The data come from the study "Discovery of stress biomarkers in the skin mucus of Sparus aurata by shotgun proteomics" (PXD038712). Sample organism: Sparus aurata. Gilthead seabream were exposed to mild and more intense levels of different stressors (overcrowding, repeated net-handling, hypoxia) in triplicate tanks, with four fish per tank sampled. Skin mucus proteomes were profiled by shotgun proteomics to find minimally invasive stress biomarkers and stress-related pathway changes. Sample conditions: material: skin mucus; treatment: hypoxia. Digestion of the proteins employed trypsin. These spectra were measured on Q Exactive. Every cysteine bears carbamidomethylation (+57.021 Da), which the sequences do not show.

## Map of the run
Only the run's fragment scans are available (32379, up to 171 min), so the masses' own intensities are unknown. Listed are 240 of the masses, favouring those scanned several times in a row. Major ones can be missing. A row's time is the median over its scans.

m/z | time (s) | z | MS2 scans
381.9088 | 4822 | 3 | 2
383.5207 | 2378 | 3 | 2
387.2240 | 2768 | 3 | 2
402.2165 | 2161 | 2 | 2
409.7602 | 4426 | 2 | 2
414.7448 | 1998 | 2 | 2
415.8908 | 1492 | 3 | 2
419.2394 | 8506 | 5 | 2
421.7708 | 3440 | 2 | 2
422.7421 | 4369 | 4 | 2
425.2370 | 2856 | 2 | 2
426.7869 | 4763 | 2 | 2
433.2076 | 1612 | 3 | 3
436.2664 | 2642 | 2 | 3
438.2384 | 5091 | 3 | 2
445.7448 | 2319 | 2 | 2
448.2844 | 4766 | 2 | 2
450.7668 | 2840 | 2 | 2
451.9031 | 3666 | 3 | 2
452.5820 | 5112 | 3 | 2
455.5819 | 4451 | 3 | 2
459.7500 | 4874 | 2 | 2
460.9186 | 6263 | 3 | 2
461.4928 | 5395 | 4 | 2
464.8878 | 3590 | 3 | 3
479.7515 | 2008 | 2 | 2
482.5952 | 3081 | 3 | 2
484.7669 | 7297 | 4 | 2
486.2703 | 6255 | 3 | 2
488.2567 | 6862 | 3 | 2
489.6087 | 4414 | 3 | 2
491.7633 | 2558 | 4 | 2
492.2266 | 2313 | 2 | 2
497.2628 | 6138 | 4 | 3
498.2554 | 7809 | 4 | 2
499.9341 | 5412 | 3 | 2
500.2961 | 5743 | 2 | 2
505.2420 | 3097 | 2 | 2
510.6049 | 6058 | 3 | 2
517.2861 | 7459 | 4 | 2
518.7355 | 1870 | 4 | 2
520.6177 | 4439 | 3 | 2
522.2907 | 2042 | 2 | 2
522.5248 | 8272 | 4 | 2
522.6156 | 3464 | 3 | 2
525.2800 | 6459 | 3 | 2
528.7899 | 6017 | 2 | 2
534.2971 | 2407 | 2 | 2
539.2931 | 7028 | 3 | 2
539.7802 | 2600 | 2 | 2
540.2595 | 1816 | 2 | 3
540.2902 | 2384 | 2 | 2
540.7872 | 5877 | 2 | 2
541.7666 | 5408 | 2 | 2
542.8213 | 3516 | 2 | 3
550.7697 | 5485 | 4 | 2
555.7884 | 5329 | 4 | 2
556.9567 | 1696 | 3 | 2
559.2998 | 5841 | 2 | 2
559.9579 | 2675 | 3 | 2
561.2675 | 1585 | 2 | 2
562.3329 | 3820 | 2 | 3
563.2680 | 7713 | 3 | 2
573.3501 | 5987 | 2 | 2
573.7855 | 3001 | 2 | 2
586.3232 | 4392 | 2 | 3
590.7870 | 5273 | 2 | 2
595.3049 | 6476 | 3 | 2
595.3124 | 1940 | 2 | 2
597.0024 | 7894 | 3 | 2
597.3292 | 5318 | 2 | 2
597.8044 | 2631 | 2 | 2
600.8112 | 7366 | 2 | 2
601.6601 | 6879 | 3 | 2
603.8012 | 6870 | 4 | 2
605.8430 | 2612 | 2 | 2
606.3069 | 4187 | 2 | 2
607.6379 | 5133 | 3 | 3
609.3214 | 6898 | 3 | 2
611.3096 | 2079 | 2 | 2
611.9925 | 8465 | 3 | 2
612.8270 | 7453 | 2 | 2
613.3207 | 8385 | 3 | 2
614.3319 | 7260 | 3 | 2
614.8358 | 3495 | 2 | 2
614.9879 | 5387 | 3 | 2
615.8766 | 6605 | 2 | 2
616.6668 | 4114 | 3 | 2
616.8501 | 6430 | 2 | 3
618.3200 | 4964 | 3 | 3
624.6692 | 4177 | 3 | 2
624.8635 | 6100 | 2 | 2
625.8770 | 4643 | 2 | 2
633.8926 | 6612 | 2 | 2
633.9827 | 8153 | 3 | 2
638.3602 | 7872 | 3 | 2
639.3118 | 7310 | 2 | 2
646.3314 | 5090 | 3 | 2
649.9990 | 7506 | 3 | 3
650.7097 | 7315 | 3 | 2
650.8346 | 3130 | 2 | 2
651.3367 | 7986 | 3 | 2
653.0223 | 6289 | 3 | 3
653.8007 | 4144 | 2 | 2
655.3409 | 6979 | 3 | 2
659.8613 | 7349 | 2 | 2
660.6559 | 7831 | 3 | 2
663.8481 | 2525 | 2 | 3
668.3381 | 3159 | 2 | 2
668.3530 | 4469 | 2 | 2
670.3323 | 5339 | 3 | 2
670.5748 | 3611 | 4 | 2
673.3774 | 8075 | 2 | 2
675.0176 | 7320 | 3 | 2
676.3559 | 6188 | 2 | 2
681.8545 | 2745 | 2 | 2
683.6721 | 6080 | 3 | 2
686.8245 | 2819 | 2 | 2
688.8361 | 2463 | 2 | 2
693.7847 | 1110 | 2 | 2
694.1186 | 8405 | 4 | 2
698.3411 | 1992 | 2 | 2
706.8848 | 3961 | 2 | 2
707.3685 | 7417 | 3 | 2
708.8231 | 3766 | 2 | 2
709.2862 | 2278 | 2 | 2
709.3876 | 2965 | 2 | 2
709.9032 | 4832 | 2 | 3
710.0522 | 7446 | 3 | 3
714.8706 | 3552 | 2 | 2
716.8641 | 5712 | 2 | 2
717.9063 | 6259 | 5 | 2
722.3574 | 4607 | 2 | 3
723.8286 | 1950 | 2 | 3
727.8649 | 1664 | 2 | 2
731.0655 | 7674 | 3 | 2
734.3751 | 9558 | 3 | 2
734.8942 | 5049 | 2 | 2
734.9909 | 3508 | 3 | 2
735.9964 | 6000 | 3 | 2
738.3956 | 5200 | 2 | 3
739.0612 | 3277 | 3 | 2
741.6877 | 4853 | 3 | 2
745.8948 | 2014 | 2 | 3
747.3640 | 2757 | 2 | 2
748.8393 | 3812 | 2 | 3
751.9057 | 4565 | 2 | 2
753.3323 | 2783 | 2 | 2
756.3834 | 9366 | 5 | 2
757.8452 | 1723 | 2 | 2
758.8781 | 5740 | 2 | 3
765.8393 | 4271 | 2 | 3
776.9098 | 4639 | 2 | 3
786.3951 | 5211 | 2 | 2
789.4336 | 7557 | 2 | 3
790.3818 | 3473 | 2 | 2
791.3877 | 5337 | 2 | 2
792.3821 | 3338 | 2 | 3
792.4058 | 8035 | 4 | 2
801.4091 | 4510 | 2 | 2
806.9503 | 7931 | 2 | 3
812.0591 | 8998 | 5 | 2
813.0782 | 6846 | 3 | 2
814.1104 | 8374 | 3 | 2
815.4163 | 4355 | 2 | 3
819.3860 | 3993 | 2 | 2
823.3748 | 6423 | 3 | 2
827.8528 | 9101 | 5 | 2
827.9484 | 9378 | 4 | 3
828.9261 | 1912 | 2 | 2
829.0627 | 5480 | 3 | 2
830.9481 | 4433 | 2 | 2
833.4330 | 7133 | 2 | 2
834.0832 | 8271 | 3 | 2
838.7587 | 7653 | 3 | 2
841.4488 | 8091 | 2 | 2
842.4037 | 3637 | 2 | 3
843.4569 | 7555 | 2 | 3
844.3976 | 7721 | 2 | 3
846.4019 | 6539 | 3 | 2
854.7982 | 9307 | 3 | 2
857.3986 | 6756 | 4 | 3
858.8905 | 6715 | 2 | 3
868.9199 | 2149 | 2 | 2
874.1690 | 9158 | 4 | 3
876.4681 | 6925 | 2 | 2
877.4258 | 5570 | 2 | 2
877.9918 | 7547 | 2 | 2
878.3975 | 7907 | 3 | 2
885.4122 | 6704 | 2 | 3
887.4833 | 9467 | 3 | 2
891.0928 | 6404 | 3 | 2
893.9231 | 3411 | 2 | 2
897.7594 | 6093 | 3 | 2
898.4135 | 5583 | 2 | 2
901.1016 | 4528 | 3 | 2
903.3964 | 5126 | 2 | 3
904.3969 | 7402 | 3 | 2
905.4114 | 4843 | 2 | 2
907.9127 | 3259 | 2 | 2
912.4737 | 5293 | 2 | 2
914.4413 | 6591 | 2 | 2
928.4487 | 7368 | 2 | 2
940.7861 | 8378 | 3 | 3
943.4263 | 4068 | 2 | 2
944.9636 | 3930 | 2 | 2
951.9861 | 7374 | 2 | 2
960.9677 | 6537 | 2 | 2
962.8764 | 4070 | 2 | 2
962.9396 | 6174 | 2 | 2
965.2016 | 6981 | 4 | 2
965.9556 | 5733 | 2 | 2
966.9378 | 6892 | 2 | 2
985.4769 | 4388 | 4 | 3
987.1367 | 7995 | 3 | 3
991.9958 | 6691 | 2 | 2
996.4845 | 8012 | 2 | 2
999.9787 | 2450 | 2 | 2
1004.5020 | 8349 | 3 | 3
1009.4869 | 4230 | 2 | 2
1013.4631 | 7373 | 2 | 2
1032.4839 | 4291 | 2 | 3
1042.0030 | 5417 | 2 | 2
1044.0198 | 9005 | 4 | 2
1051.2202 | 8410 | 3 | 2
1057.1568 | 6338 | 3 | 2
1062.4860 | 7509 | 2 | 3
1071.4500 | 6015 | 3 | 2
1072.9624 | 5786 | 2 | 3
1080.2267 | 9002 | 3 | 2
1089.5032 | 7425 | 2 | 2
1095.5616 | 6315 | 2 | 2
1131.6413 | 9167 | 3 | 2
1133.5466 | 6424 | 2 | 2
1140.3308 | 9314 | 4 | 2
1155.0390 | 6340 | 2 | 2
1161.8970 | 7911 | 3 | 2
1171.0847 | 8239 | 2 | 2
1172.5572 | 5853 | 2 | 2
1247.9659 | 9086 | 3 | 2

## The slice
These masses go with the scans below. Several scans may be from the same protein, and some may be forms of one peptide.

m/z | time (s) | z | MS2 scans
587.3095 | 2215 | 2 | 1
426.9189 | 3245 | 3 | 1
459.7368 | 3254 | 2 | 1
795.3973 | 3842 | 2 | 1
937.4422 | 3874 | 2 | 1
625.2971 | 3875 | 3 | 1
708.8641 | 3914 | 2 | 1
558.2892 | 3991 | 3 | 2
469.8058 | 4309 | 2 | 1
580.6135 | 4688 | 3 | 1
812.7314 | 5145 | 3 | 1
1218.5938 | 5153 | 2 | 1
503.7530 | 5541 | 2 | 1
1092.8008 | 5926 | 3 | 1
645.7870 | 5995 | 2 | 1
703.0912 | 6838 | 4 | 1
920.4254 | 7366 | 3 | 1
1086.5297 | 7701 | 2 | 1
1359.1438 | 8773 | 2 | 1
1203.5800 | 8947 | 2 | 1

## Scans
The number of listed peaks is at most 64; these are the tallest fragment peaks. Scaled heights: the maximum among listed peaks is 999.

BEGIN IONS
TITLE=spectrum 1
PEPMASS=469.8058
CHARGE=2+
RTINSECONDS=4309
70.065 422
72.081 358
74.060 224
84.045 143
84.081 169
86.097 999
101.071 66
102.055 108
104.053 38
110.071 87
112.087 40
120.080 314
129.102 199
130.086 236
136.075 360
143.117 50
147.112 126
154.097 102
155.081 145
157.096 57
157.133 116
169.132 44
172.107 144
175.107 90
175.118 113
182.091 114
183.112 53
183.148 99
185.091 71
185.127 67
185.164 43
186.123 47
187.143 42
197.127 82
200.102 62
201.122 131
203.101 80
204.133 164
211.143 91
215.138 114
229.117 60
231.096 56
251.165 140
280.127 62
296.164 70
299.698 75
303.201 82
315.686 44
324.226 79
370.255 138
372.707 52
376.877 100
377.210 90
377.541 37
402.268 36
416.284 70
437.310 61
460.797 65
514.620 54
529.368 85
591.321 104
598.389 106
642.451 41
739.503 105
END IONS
Matched peaks:
mz,ion
86.097,imm(L/I)
70.065,imm(P)
72.081,imm(V)
130.086,y(1)-NH3
129.102,y(1)-H2O
84.081,imm(K-NH3)
204.133,y(2)
172.107,a(2)
84.045,imm(Q-NH3)
370.255,y(7)²⁺
147.112,y(1)
182.091,b(2)-H2O
739.503,y(7)
183.148,int. PL-CO
211.143,int. PL
529.368,y(5)
303.201,y(3)
324.226,int. PLL
416.284,y(4)
101.071,a(1)
460.797,prec-H2O²⁺
280.127,b(3)-NH3
200.102,b(2)
437.310,int. PLLL
157.096,int. VG
186.123,y(2)-H2O
642.451,y(6)
Candidate sequences: {"QAPLLLVGK": "99%"}

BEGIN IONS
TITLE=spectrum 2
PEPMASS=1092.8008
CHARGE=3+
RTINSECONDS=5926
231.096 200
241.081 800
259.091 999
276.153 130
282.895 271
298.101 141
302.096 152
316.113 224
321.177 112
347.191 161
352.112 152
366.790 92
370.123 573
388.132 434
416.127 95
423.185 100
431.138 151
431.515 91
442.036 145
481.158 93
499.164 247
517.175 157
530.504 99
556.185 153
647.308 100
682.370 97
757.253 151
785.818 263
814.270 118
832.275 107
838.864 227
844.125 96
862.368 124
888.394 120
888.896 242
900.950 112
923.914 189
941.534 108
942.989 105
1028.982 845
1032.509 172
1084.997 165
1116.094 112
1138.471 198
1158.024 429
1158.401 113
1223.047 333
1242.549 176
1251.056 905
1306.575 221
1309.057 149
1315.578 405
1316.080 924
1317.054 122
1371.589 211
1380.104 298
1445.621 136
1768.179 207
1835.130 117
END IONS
Matched peaks:
mz,ion
259.091,b(2)
1316.080,y(23)²⁺ isotope
1251.056,y(22)²⁺
1028.982,y(18)²⁺
241.081,b(2)-H2O
370.123,b(3)-H2O
388.132,b(3)
1158.024,y(20)²⁺
1315.578,y(23)²⁺
1380.104,y(24)²⁺
499.164,b(4)-H2O
888.896,y(15)²⁺ isotope
838.864,y(14)²⁺
316.113,int. EEG
1306.575,y(23)-H2O²⁺
1371.589,y(24)-NH3²⁺
231.096,a(2)
923.914,y(16)²⁺
1242.549,y(22)-NH3²⁺
1084.997,y(19)-NH3²⁺
347.191,y(3)
517.175,b(4)
757.253,b(6)-H2O
298.101,int. EEG-H2O
276.153,y(2)
862.368,y(7)
888.394,y(15)²⁺
814.270,b(7)-H2O
832.275,b(7)
Candidate sequences: {"EEEEEEGEEEPLAVEERAAEEEEEQAEK as its M+1 isotope": "99%"}

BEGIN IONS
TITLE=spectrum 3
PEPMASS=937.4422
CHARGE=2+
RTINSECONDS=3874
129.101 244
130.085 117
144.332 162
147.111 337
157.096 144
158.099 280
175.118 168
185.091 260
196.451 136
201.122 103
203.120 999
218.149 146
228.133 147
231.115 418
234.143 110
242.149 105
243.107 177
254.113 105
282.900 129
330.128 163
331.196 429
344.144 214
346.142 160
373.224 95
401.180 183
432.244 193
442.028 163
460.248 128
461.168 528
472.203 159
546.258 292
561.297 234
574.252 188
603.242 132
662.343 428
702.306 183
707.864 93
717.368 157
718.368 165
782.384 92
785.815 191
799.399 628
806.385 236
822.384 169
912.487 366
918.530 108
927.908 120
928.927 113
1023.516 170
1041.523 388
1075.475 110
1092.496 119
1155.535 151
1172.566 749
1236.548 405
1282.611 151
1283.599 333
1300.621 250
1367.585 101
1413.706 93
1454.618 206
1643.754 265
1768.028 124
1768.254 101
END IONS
Matched peaks:
mz,ion
203.120,a(2)
1172.566,y(10)
799.399,y(7)
461.168,b(4)
662.343,y(6)
231.115,b(2)
1041.523,y(9)
912.487,y(8)
147.111,y(1)
1283.599,y(11)-NH3
546.258,a(5)
1643.754,y(14)
1300.621,y(11)
129.101,y(1)-H2O
561.297,y(5)
344.144,int. DDL
574.252,b(5)
702.306,b(6)
243.107,int. NQ
1023.516,y(9)-H2O
822.384,y(14)²⁺
330.128,int. VDD
346.142,b(3)
472.203,int. DDLQ
1282.611,y(11)-H2O
1155.535,y(10)-NH3
218.149,y(2)
460.248,y(4)
130.085,y(1)-NH3
928.927,prec-NH3²⁺
1075.475,b(9)
242.149,int. LQ
201.122,y(2)-NH3
1413.706,y(12)
782.384,y(7)-NH3
Candidate sequences: {"MVDDLQMELHTTNQAK": "99%"}

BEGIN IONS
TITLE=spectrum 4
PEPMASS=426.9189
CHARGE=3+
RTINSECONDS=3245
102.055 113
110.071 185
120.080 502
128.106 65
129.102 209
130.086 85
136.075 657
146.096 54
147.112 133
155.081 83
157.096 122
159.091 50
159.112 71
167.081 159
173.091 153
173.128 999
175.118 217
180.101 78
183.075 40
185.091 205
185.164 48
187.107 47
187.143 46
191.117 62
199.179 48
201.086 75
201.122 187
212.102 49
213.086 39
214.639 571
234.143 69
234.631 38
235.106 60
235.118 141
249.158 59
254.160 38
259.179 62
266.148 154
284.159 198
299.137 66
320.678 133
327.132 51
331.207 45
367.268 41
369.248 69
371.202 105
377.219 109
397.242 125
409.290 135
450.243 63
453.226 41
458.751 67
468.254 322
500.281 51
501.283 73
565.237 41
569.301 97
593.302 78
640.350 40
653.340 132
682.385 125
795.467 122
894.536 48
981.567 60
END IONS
Matched peaks:
mz,ion
173.128,a(2)
468.254,y(4)
129.102,y(1)-H2O
284.159,int. PSV
201.122,b(2)
110.071,imm(H)
266.148,int. PSV-H2O
147.112,y(1)
397.242,int. IPSV
682.385,y(6)
795.467,y(7)
371.202,y(3)
569.301,y(5)
130.086,y(1)-NH3
234.143,y(2)
450.243,y(4)-H2O
981.567,y(9)
894.536,y(8)
234.631,y(4)²⁺
Candidate sequences: {"SIPSVIITPHSK": "99%"}

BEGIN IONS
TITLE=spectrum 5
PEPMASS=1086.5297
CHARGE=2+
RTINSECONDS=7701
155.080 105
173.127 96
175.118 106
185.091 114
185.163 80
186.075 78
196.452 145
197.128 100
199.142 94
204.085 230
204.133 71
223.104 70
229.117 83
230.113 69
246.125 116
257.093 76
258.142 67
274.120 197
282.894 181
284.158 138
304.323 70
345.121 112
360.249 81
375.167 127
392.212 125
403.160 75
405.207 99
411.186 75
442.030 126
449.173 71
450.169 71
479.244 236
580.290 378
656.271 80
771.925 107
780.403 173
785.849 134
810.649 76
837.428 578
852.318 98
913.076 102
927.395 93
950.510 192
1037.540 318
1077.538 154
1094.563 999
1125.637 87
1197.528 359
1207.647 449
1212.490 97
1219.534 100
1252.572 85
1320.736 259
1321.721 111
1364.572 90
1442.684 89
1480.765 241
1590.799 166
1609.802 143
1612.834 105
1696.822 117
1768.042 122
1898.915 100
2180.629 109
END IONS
Matched peaks:
mz,ion
1094.563,y(12)
837.428,y(9)
1207.647,y(13)
580.290,y(6)
1037.540,y(11)
1320.736,y(14)
1480.765,y(15)
479.244,y(5)
274.120,b(2)
950.510,y(10)
780.403,y(8)
1609.802,y(16)
375.167,b(3)
392.212,y(4)
1696.822,y(17)
246.125,a(2)
1898.915,y(19)
852.318,b(7)
403.160,int. ECL
204.133,y(2)
258.142,int. LGS
Candidate sequences: {"LCTTSECLLGSLGSLTSSTGK": "99%"}

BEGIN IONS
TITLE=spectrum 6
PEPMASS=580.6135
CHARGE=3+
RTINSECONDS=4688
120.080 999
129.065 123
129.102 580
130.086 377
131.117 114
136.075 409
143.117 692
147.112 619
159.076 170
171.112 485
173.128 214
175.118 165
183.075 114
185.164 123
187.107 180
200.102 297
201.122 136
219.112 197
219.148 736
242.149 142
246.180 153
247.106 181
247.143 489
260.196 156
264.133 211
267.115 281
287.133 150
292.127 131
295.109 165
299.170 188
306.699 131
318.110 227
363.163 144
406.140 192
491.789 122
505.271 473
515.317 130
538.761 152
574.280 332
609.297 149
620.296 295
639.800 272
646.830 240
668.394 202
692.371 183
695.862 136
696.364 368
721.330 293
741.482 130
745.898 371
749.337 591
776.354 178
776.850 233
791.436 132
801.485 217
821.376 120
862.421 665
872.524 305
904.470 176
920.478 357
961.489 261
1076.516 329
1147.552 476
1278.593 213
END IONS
Matched peaks:
mz,ion
143.117,a(2)
862.421,y(7)
147.112,y(1)
749.337,y(6)
129.102,y(1)-H2O
171.112,b(2)
1147.552,y(10)
505.271,y(4)
136.075,imm(Y)
130.086,y(1)-NH3
574.280,y(10)²⁺
1076.516,y(9)
200.102,int. AQ
620.296,y(5)
721.330,y(12)²⁺
267.115,int. YM-CO
639.800,y(11)²⁺
961.489,y(8)
776.850,y(13)-NH3²⁺
318.110,int. MAD
1278.593,y(11)
264.133,int. QY-CO
299.170,b(3)
776.354,y(13)-H2O²⁺
295.109,int. YM
538.761,y(9)²⁺
363.163,int. AQY
292.127,int. QY
Candidate sequences: {"VAQYMADVLEDSRDK": "99%"}

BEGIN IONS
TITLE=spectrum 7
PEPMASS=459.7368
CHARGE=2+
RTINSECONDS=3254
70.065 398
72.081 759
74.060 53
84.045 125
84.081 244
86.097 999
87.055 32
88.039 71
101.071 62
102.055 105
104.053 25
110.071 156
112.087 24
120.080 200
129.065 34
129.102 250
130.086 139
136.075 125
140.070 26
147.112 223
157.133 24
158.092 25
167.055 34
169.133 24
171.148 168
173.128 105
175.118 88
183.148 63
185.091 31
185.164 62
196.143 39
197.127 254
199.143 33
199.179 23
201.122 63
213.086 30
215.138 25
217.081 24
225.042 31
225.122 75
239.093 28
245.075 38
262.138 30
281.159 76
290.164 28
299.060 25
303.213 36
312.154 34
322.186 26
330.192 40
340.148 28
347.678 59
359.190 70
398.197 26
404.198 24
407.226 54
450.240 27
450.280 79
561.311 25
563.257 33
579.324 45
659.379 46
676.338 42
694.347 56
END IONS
Matched peaks:
mz,ion
86.097,imm(L/I)
197.127,a(2)
129.102,y(1)-H2O
84.081,imm(K-NH3)
147.112,y(1)
120.080,imm(F)
130.086,y(1)-NH3
84.045,a(1)
102.055,imm(E)
450.280,y(3)
281.159,y(4)-H2O²⁺
225.122,b(2)
88.039,imm(D)
101.071,imm(Q)
347.678,y(5)²⁺
694.347,y(5)
579.324,y(4)
676.338,y(5)-H2O
245.075,int. DE
303.213,y(2)
312.154,a(3)
290.164,y(4)²⁺
340.148,b(3)
561.311,y(4)-H2O
217.081,int. DE-CO
112.087,imm(R-NH3)
Candidate sequences: {"[Gln->pyro-Glu]-QLDEFRK": "99%"}

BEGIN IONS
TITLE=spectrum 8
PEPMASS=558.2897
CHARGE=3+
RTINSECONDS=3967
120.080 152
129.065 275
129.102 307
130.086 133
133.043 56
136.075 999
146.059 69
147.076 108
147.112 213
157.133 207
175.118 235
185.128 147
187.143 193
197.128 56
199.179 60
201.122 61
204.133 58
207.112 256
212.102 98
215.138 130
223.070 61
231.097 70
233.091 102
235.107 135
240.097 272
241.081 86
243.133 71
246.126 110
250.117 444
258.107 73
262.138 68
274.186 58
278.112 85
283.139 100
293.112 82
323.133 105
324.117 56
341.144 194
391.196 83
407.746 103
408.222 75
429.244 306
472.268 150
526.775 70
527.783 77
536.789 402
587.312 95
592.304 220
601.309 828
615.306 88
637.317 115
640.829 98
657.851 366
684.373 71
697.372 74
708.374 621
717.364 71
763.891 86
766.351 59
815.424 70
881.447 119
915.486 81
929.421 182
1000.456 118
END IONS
Matched peaks:
mz,ion
601.309,y(9)²⁺
708.374,y(11)²⁺
536.789,y(8)²⁺
657.851,y(10)²⁺
240.097,b(2)-H2O
175.118,y(1)
592.304,y(9)-H2O²⁺
341.144,b(3)-H2O
472.268,y(7)²⁺
407.746,y(6)²⁺
241.081,b(2)-NH3
763.891,y(12)-NH3²⁺
527.783,y(8)-H2O²⁺
258.107,b(2)
684.373,y(5)-NH3
Candidate sequences: {"EQTLEEEIQLRER": "99%"}

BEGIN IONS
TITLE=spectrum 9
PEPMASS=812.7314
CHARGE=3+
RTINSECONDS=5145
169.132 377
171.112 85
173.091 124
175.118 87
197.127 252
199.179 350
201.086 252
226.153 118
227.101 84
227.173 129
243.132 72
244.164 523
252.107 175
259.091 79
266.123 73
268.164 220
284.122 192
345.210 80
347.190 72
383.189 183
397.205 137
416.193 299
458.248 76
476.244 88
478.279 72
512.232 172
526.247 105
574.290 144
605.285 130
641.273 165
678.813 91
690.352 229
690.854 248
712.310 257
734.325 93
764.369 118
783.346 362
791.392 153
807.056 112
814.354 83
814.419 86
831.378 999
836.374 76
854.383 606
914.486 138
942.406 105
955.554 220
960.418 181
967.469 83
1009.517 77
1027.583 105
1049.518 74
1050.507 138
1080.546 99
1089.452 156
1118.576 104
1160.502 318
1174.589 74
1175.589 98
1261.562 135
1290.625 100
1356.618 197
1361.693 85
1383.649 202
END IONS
Matched peaks:
mz,ion
831.378,y(7)
199.179,a(2)
1160.502,y(10)
416.193,y(7)²⁺
268.164,int. IPG
1356.618,y(12)
284.122,int. PGE
383.189,int. PGEV
960.418,y(8)
512.232,int. PGEVE
641.273,int. PGEVEE
1089.452,y(9)
397.205,int. IPGE
605.285,y(5)
227.173,b(2)
173.091,y(3)-NH3²⁺
807.056,prec-NH3³⁺
942.406,y(8)-H2O
526.247,int. PVAEE
1080.546,b(11)
734.325,y(6)
678.813,y(12)²⁺
476.244,y(4)
814.354,y(7)-NH3
1009.517,b(10)
Candidate sequences: {"LIPGEVEEAAAPVAEEPEENNTK": "90%"}

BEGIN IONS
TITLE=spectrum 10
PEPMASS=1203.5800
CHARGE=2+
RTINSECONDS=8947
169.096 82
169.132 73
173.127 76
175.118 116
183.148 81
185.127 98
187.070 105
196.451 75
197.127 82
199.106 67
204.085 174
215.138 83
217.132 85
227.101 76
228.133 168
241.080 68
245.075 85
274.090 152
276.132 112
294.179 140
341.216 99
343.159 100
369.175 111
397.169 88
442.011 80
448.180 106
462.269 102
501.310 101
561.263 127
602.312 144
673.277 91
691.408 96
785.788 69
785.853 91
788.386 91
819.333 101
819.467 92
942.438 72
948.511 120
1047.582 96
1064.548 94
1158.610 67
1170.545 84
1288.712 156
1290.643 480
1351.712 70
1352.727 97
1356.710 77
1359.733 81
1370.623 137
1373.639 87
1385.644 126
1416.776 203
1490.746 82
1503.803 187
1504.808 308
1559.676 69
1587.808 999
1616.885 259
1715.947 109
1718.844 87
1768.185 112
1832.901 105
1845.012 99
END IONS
Matched peaks:
mz,ion
1587.808,y(14)
1290.643,y(11)
175.118,y(1)
1832.901,y(16)
501.310,y(4)
819.333,b(7)
185.127,b(2)
1064.548,y(9)
1718.844,y(15)
1490.746,y(13)
Candidate sequences: {"LAEEMNMPSLPEMLFGDNVLR": "90%"}
Apparently also in the isolation window: LNDAFQVLSGALQVEQGNLLFK, charge 2, m/z 1202.65; its peaks: b(2) 228.133, y(2) 294.179, b(3) 343.159, b(5) 561.263, y(6) 691.408, b(7) 788.386, y(7) 819.467, y(8) 948.511, y(9) 1047.582, y(11) 1288.712, y(13) 1416.776, y(14) 1503.803, y(15) 1616.885, y(16) 1715.947

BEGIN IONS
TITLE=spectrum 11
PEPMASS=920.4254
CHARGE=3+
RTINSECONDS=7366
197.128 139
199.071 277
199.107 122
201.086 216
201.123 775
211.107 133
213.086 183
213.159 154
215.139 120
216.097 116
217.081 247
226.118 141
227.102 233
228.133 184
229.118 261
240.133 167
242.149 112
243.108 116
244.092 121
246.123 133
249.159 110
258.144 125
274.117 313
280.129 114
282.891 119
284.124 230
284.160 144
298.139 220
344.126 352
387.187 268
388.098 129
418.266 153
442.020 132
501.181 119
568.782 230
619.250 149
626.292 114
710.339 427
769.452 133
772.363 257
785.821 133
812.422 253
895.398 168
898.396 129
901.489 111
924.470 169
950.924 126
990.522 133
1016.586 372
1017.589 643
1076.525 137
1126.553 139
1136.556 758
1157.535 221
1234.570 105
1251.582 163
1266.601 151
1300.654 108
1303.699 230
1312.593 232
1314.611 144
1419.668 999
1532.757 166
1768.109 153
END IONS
Matched peaks: nothing assigned
Candidate sequences: unidentified

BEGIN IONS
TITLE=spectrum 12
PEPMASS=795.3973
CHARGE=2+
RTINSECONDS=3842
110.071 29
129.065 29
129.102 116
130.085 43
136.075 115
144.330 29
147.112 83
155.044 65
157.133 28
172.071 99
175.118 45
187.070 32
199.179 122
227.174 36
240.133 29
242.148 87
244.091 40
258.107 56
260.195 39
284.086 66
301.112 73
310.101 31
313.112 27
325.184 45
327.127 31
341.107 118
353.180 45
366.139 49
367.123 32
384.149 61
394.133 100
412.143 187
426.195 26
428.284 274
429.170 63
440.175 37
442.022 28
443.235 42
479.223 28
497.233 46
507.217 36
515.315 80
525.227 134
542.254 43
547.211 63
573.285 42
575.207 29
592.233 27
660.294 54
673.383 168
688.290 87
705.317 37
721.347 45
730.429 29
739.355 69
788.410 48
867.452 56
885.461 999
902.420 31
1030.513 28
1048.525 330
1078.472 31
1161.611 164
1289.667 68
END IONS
Matched peaks:
mz,ion
885.461,y(9)
1048.525,y(10)
428.284,y(4)
412.143,b(5)-NH3
673.383,y(7)
1161.611,y(11)
525.227,b(6)-NH3
341.107,b(4)-NH3
129.102,y(1)-H2O
136.075,imm(Y)
172.071,b(2)
242.148,int. GAL
688.290,b(7)-NH3
147.112,y(1)
515.315,y(5)
301.112,b(3)
1289.667,y(13)
284.086,b(3)-NH3
155.044,b(2)-NH3
429.170,b(5)
867.452,y(9)-H2O
258.107,int. EGA
788.410,y(8)
130.085,y(1)-NH3
542.254,b(6)
443.235,y(9)²⁺
244.091,int. NE
260.195,y(2)
705.317,b(7)
187.070,int. EG
129.065,int. GA
1030.513,y(10)-H2O
Candidate sequences: {"GNEGALYPDGTSPALK": "98%"}

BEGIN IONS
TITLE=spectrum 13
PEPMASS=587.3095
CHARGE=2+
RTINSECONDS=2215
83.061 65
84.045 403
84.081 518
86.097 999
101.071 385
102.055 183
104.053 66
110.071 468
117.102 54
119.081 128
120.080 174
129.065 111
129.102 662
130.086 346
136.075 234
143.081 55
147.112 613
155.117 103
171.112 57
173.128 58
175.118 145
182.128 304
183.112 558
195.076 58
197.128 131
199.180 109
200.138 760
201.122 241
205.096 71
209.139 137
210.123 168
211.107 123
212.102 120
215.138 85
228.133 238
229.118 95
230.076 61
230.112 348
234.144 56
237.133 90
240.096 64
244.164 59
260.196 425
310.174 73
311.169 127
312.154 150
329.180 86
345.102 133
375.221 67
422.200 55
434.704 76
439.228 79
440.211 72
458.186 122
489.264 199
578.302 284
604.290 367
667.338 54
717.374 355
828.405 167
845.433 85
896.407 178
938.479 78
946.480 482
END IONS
Matched peaks:
mz,ion
86.097,imm(L/I)
200.138,a(2)
129.102,y(1)-H2O
147.112,y(1)
183.112,int. VT-H2O
84.081,imm(K-NH3)
946.480,y(8)
260.196,y(2)
84.045,imm(Q-NH3)
101.071,a(1)
604.290,y(5)
717.374,y(6)
230.112,int. TQ
130.086,y(1)-NH3
578.302,prec-H2O²⁺
201.122,int. VT
228.133,b(2)
489.264,y(4)
896.407,b(8)-H2O
210.123,b(2)-H2O
828.405,y(7)-NH3
312.154,b(3)-NH3
345.102,int. DND
311.169,b(3)-H2O
211.107,b(2)-NH3
458.186,int. IDND
212.102,int. TQ-H2O
229.118,int. ID
329.180,b(3)
845.433,y(7)
439.228,b(4)-H2O
440.211,b(4)-NH3
375.221,y(3)
230.076,int. DN
173.128,int. VT-CO
667.338,b(6)-H2O
Candidate sequences: {"QVTQIDNDLK": "99%"}

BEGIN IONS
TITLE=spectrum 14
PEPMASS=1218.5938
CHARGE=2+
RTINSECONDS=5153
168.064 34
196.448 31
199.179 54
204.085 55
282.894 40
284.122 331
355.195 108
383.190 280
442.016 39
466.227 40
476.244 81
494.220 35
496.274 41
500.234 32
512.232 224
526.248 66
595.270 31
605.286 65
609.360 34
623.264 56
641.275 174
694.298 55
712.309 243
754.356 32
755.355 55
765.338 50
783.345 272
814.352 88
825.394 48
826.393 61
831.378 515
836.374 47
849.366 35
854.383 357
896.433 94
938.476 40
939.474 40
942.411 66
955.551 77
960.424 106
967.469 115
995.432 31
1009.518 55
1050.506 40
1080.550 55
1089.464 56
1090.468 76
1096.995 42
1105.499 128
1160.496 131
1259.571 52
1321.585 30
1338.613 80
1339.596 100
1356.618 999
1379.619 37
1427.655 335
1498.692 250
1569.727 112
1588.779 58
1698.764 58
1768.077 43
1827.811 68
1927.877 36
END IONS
Same neutral mass as scan 9, in a different charge state and at about the same time. The peaks in common include scan 9's b(11), y(4), y(5), y(7), y(8), y(9), y(10) and y(12).
Matched peaks:
mz,ion
1356.618,y(12)
831.378,y(7)
1427.655,y(13)
284.122,int. PGE
383.190,int. PGEV
1498.692,y(14)
512.232,int. PGEVE
641.275,int. PGEVEE
1160.496,y(10)
1105.499,y(21)²⁺
1569.727,y(15)
960.424,y(8)
1339.596,y(12)-NH3
814.352,y(7)-NH3
476.244,y(4)
1338.613,y(12)-H2O
1090.468,y(9) isotope
1827.811,y(17)
526.248,int. PVAEE
942.411,y(8)-H2O
605.286,y(5)
1698.764,y(16)
1089.464,y(9)
1080.550,b(11)
1009.518,b(10)
199.179,a(2)
1259.571,y(11)
1096.995,y(21)-NH3²⁺
939.474,b(9) isotope
938.476,b(9)
609.360,b(6)
Candidate sequences: {"LIPGEVEEAAAPVAEEPEENNTK": "99%"}

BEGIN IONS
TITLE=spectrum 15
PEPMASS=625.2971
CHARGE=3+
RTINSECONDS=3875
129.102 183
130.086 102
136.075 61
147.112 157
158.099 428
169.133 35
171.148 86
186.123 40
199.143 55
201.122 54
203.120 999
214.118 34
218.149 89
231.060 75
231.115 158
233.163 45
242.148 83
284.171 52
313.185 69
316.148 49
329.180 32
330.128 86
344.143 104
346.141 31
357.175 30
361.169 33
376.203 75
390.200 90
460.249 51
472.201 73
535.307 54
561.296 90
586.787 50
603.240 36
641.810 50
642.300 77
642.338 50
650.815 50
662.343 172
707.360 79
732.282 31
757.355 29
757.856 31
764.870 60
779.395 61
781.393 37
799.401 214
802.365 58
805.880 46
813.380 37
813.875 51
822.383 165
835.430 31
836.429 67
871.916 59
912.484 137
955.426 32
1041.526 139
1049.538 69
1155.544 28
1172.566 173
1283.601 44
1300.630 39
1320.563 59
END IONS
The same neutral mass as scan 3, at another charge and at about the same time. Recurring here: scan 3's y(5), y(6), y(7), y(8), y(9), y(10), y(11) and y(14)²⁺.
Matched peaks:
mz,ion
203.120,a(2)
799.401,y(7)
129.102,y(1)-H2O
1172.566,y(10)
662.343,y(6)
822.383,y(14)²⁺
231.115,b(2)
147.112,y(1)
1041.526,y(9)
912.484,y(8)
344.143,int. DDL
130.086,y(1)-NH3
561.296,y(5)
218.149,y(2)
330.128,int. VDD
242.148,int. LQ
707.360,y(12)²⁺
642.300,y(11)-NH3²⁺
231.060,int. DD
472.201,int. DDLQ
764.870,y(13)²⁺
871.916,y(15)²⁺
201.122,y(2)-NH3
460.249,y(4)
813.875,y(14)-NH3²⁺
641.810,y(11)-H2O²⁺
586.787,y(10)²⁺
650.815,y(11)²⁺
1283.601,y(11)-NH3
1300.630,y(11)
813.380,y(14)-H2O²⁺
781.393,y(7)-H2O
329.180,y(3)-NH3
346.141,b(3)
357.175,int. DLQ
1155.544,y(10)-NH3
Candidate sequences: {"MVDDLQMELHTTNQAK": "99%"}

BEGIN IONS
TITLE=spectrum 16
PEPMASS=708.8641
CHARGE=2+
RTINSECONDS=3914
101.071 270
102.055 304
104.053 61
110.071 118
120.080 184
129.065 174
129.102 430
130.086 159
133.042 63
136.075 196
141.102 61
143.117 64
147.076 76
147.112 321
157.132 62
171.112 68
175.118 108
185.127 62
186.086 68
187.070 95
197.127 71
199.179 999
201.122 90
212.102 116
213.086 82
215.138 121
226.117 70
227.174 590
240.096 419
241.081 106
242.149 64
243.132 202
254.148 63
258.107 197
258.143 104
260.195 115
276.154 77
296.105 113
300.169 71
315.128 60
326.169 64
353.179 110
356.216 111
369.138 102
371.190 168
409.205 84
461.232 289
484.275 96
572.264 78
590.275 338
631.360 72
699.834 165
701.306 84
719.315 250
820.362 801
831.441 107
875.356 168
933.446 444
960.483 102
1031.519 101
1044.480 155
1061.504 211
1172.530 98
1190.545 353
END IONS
Matched peaks:
mz,ion
199.179,a(2)
820.362,y(7)
227.174,b(2)
933.446,y(8)
129.102,y(1)-H2O
240.096,int. EQ-H2O
1190.545,y(10)
590.275,y(5)
147.112,y(1)
102.055,imm(E)
461.232,y(4)
101.071,imm(Q)
719.315,y(6)
1061.504,y(9)
243.132,int. LE
258.107,int. EQ
371.190,int. LEQ
130.086,y(1)-NH3
1044.480,y(9)-NH3
215.138,int. LT
356.216,b(3)
353.179,int. LEQ-H2O
258.143,y(2)-H2O
1172.530,y(10)-H2O
484.275,b(4)
187.070,int. EG
701.306,y(6)-H2O
572.264,y(5)-H2O
276.154,y(2)
197.127,int. LT-H2O
186.086,int. GQ
242.149,int. QL
315.128,int. EGQ
Candidate sequences: {"LLEQLTEEGQEK": "99%"}

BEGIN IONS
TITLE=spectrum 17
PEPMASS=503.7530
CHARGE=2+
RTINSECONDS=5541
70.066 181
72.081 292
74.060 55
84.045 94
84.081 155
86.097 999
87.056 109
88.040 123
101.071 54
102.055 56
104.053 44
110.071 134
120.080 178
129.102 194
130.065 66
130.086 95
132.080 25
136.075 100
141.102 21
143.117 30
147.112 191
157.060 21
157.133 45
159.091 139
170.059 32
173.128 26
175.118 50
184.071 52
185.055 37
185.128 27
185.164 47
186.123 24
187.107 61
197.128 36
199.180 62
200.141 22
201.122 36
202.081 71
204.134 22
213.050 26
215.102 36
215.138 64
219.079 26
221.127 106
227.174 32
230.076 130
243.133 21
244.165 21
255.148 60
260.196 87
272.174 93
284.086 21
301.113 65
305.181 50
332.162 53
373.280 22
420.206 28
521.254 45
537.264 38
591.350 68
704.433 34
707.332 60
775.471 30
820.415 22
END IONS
Matched peaks:
mz,ion
86.097,imm(L/I)
129.102,y(1)-H2O
147.112,y(1)
84.081,imm(K-NH3)
159.091,imm(W)
88.040,imm(D)
130.086,y(1)-NH3
272.174,a(2)
707.332,y(6)
74.060,imm(T)
305.181,y(3)
521.254,y(5)
420.206,y(4)
820.415,y(7)
Candidate sequences: {"WLWTDGTK": "98%"}
Apparently also in the isolation window: NDALSMIIK, charge 2, m/z 502.78; its peaks: b(2) 230.076, y(2) 260.196, b(3) 301.113, y(3) 373.280, y(5) 591.350, y(6) 704.433, y(7) 775.471

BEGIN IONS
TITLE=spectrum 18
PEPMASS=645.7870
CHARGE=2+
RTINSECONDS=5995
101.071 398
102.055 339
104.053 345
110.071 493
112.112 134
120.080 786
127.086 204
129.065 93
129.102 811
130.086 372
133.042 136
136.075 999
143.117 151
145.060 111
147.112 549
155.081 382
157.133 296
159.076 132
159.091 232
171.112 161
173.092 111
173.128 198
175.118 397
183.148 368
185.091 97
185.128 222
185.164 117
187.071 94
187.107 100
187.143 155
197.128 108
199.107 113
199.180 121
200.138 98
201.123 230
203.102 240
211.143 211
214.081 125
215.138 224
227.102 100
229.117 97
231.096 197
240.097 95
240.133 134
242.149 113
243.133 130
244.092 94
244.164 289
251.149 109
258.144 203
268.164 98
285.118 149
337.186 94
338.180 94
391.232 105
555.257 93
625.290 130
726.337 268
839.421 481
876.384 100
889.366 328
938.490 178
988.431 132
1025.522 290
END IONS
Matched peaks:
mz,ion
120.080,imm(F)
175.118,y(1)
104.053,imm(M)
102.055,imm(E)
889.366,y(6)
285.118,b(4)-H2O
133.042,imm(C(cam))
988.431,y(7)
214.081,b(3)-H2O
145.060,b(2)
Candidate sequences: {"SGSAVCEFFMR": "75%"}

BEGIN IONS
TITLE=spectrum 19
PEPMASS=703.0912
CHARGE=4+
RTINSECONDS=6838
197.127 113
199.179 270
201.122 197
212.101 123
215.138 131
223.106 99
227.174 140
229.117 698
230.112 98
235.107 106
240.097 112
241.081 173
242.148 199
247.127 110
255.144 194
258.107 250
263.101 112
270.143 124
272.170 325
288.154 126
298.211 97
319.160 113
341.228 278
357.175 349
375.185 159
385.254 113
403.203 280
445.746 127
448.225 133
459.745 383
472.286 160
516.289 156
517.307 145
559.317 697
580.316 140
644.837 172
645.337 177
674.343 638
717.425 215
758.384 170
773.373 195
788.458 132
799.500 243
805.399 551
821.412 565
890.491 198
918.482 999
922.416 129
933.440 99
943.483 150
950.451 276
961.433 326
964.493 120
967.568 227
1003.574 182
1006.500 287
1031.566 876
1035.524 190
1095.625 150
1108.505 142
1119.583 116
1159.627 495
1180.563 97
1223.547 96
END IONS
Matched peaks:
mz,ion
559.317,y(5)
674.343,y(6)
821.412,y(7)
272.170,y(2)
950.451,y(8)
255.144,y(2)-NH3
758.384,b(7)
472.286,y(4)
448.225,b(8)²⁺
288.154,int. SSI
270.143,int. SSI-H2O
385.254,y(3)
1223.547,y(11)
Candidate sequences: {"KGDVLNMHYTGKLEDGTEFDSSIPR": "90%"}

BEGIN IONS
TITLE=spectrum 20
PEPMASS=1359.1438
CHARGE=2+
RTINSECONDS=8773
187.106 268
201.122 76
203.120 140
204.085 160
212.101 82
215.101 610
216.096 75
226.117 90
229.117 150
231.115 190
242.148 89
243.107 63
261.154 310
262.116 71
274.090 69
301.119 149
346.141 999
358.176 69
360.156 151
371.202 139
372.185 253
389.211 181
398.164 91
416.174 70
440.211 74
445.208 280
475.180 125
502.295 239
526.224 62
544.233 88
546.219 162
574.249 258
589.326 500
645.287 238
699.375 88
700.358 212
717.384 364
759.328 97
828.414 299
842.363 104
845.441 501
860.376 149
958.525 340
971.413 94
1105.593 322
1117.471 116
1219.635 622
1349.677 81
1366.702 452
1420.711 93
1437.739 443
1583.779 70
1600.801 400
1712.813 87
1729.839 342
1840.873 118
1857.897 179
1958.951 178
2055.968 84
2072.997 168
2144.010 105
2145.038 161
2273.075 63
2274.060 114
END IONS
Matched peaks:
mz,ion
346.141,b(3)
1219.635,y(10)
215.101,b(2)
845.441,y(7)
589.326,y(5)
1366.702,y(11)
1437.739,y(12)
1600.801,y(13)
717.384,y(6)
1729.839,y(14)
958.525,y(8)
1105.593,y(9)
261.154,y(2)
828.414,y(7)-NH3
445.208,b(4)
187.106,a(2)
574.249,b(5)
372.185,y(3)-NH3
502.295,y(4)
645.287,b(6)
700.358,y(6)-NH3
231.115,int. VM
389.211,y(3)
1857.897,y(15)
1958.951,y(16)
2072.997,y(17)
360.156,int. MVE
229.117,int. VE
860.376,b(8)
203.120,int. VM-CO
371.202,y(3)-H2O
1840.873,y(15)-NH3
1117.471,b(10)
2274.060,y(19) isotope
2144.010,y(18)
842.363,b(8)-H2O
759.328,b(7)
971.413,b(9)-NH3
1420.711,y(12)-NH3
242.148,int. LQ
699.375,y(6)-H2O
1712.813,y(14)-NH3
2055.968,y(17)-NH3
1349.677,y(11)-NH3
201.122,int. SL
216.096,int. NT
262.116,int. FN
416.174,int. EANT
1583.779,y(13)-NH3
2273.075,y(19)
243.107,int. QN
Candidate sequences: {"DVMVEANTQEYAFNFLQQSLQNK": "99%"}

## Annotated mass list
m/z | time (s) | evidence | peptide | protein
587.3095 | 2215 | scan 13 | QVTQIDNDLK | ATP6V1C1
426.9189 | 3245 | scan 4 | SIPSVIITPHSK | Trichohyalin-like (A0A671TIU8)
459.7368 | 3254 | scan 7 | [Gln->pyro-Glu]-QLDEFRK | Myosin tail domain-containing protein (A0A671VLB5)
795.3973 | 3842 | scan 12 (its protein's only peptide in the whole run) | GNEGALYPDGTSPALK | Hephaestin (A0A671YT73) (rests on one peptide)
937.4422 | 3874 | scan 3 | MVDDLQMELHTTNQAK | Myosin tail domain-containing protein (A0A671VLB5)
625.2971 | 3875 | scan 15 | MVDDLQMELHTTNQAK | Myosin tail domain-containing protein (A0A671VLB5)
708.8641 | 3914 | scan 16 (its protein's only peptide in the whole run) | LLEQLTEEGQEK | GRIPAP1 (rests on one peptide)
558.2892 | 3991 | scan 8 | EQTLEEEIQLRER | Myosin tail domain-containing protein (A0A671VLB5)
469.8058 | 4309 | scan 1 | QAPLLLVGK | LAP3
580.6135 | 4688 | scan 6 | VAQYMADVLEDSRDK | ATP6V1C1
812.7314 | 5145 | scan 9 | LIPGEVEEAAAPVAEEPEENNTK | Trichohyalin-like (A0A671TIU8)
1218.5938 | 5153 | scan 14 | LIPGEVEEAAAPVAEEPEENNTK | Trichohyalin-like (A0A671TIU8)
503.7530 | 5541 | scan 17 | WLWTDGTK | Galactose-specific lectin nattectin-like (A0A671U3W7)
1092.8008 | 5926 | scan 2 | EEEEEEGEEEPLAVEERAAEEEEEQAEK as its M+1 isotope | Trichohyalin-like (A0A671TIU8)
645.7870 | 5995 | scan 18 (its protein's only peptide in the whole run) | SGSAVCEFFMR (uncertain) | CPSF4, if the peptide is right (rests on one peptide)
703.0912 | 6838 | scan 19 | KGDVLNMHYTGKLEDGTEFDSSIPR | FKBP2
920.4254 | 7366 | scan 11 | not assigned | -
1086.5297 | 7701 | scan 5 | LCTTSECLLGSLGSLTSSTGK | PPP1R21
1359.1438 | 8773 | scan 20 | DVMVEANTQEYAFNFLQQSLQNK | Myosin tail domain-containing protein (A0A671VLB5)
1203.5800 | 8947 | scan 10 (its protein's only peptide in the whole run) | LAEEMNMPSLPEMLFGDNVLR | TIPRL (rests on one peptide)

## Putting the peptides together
- Scans 2, 4, 9 and 14: 3 peptides of Trichohyalin-like (LOC115580185, A0A671TIU8). These scans cover residues 762-784, 1271-1298 and 2689-2700 of its 2747 residues.
- Scans 3, 7, 8, 15 and 20: 4 peptides of Myosin tail domain-containing protein (LOC115593208, A0A671VLB5). These scans cover residues 592-598, 675-697, 818-830 and 841-856 of its 1095 residues.
- Scans 6 and 13: 2 peptides of V-type proton ATPase subunit C (ATP6V1C1, A0A671V992). These scans cover residues 72-86 and 136-145 of its 429 residues.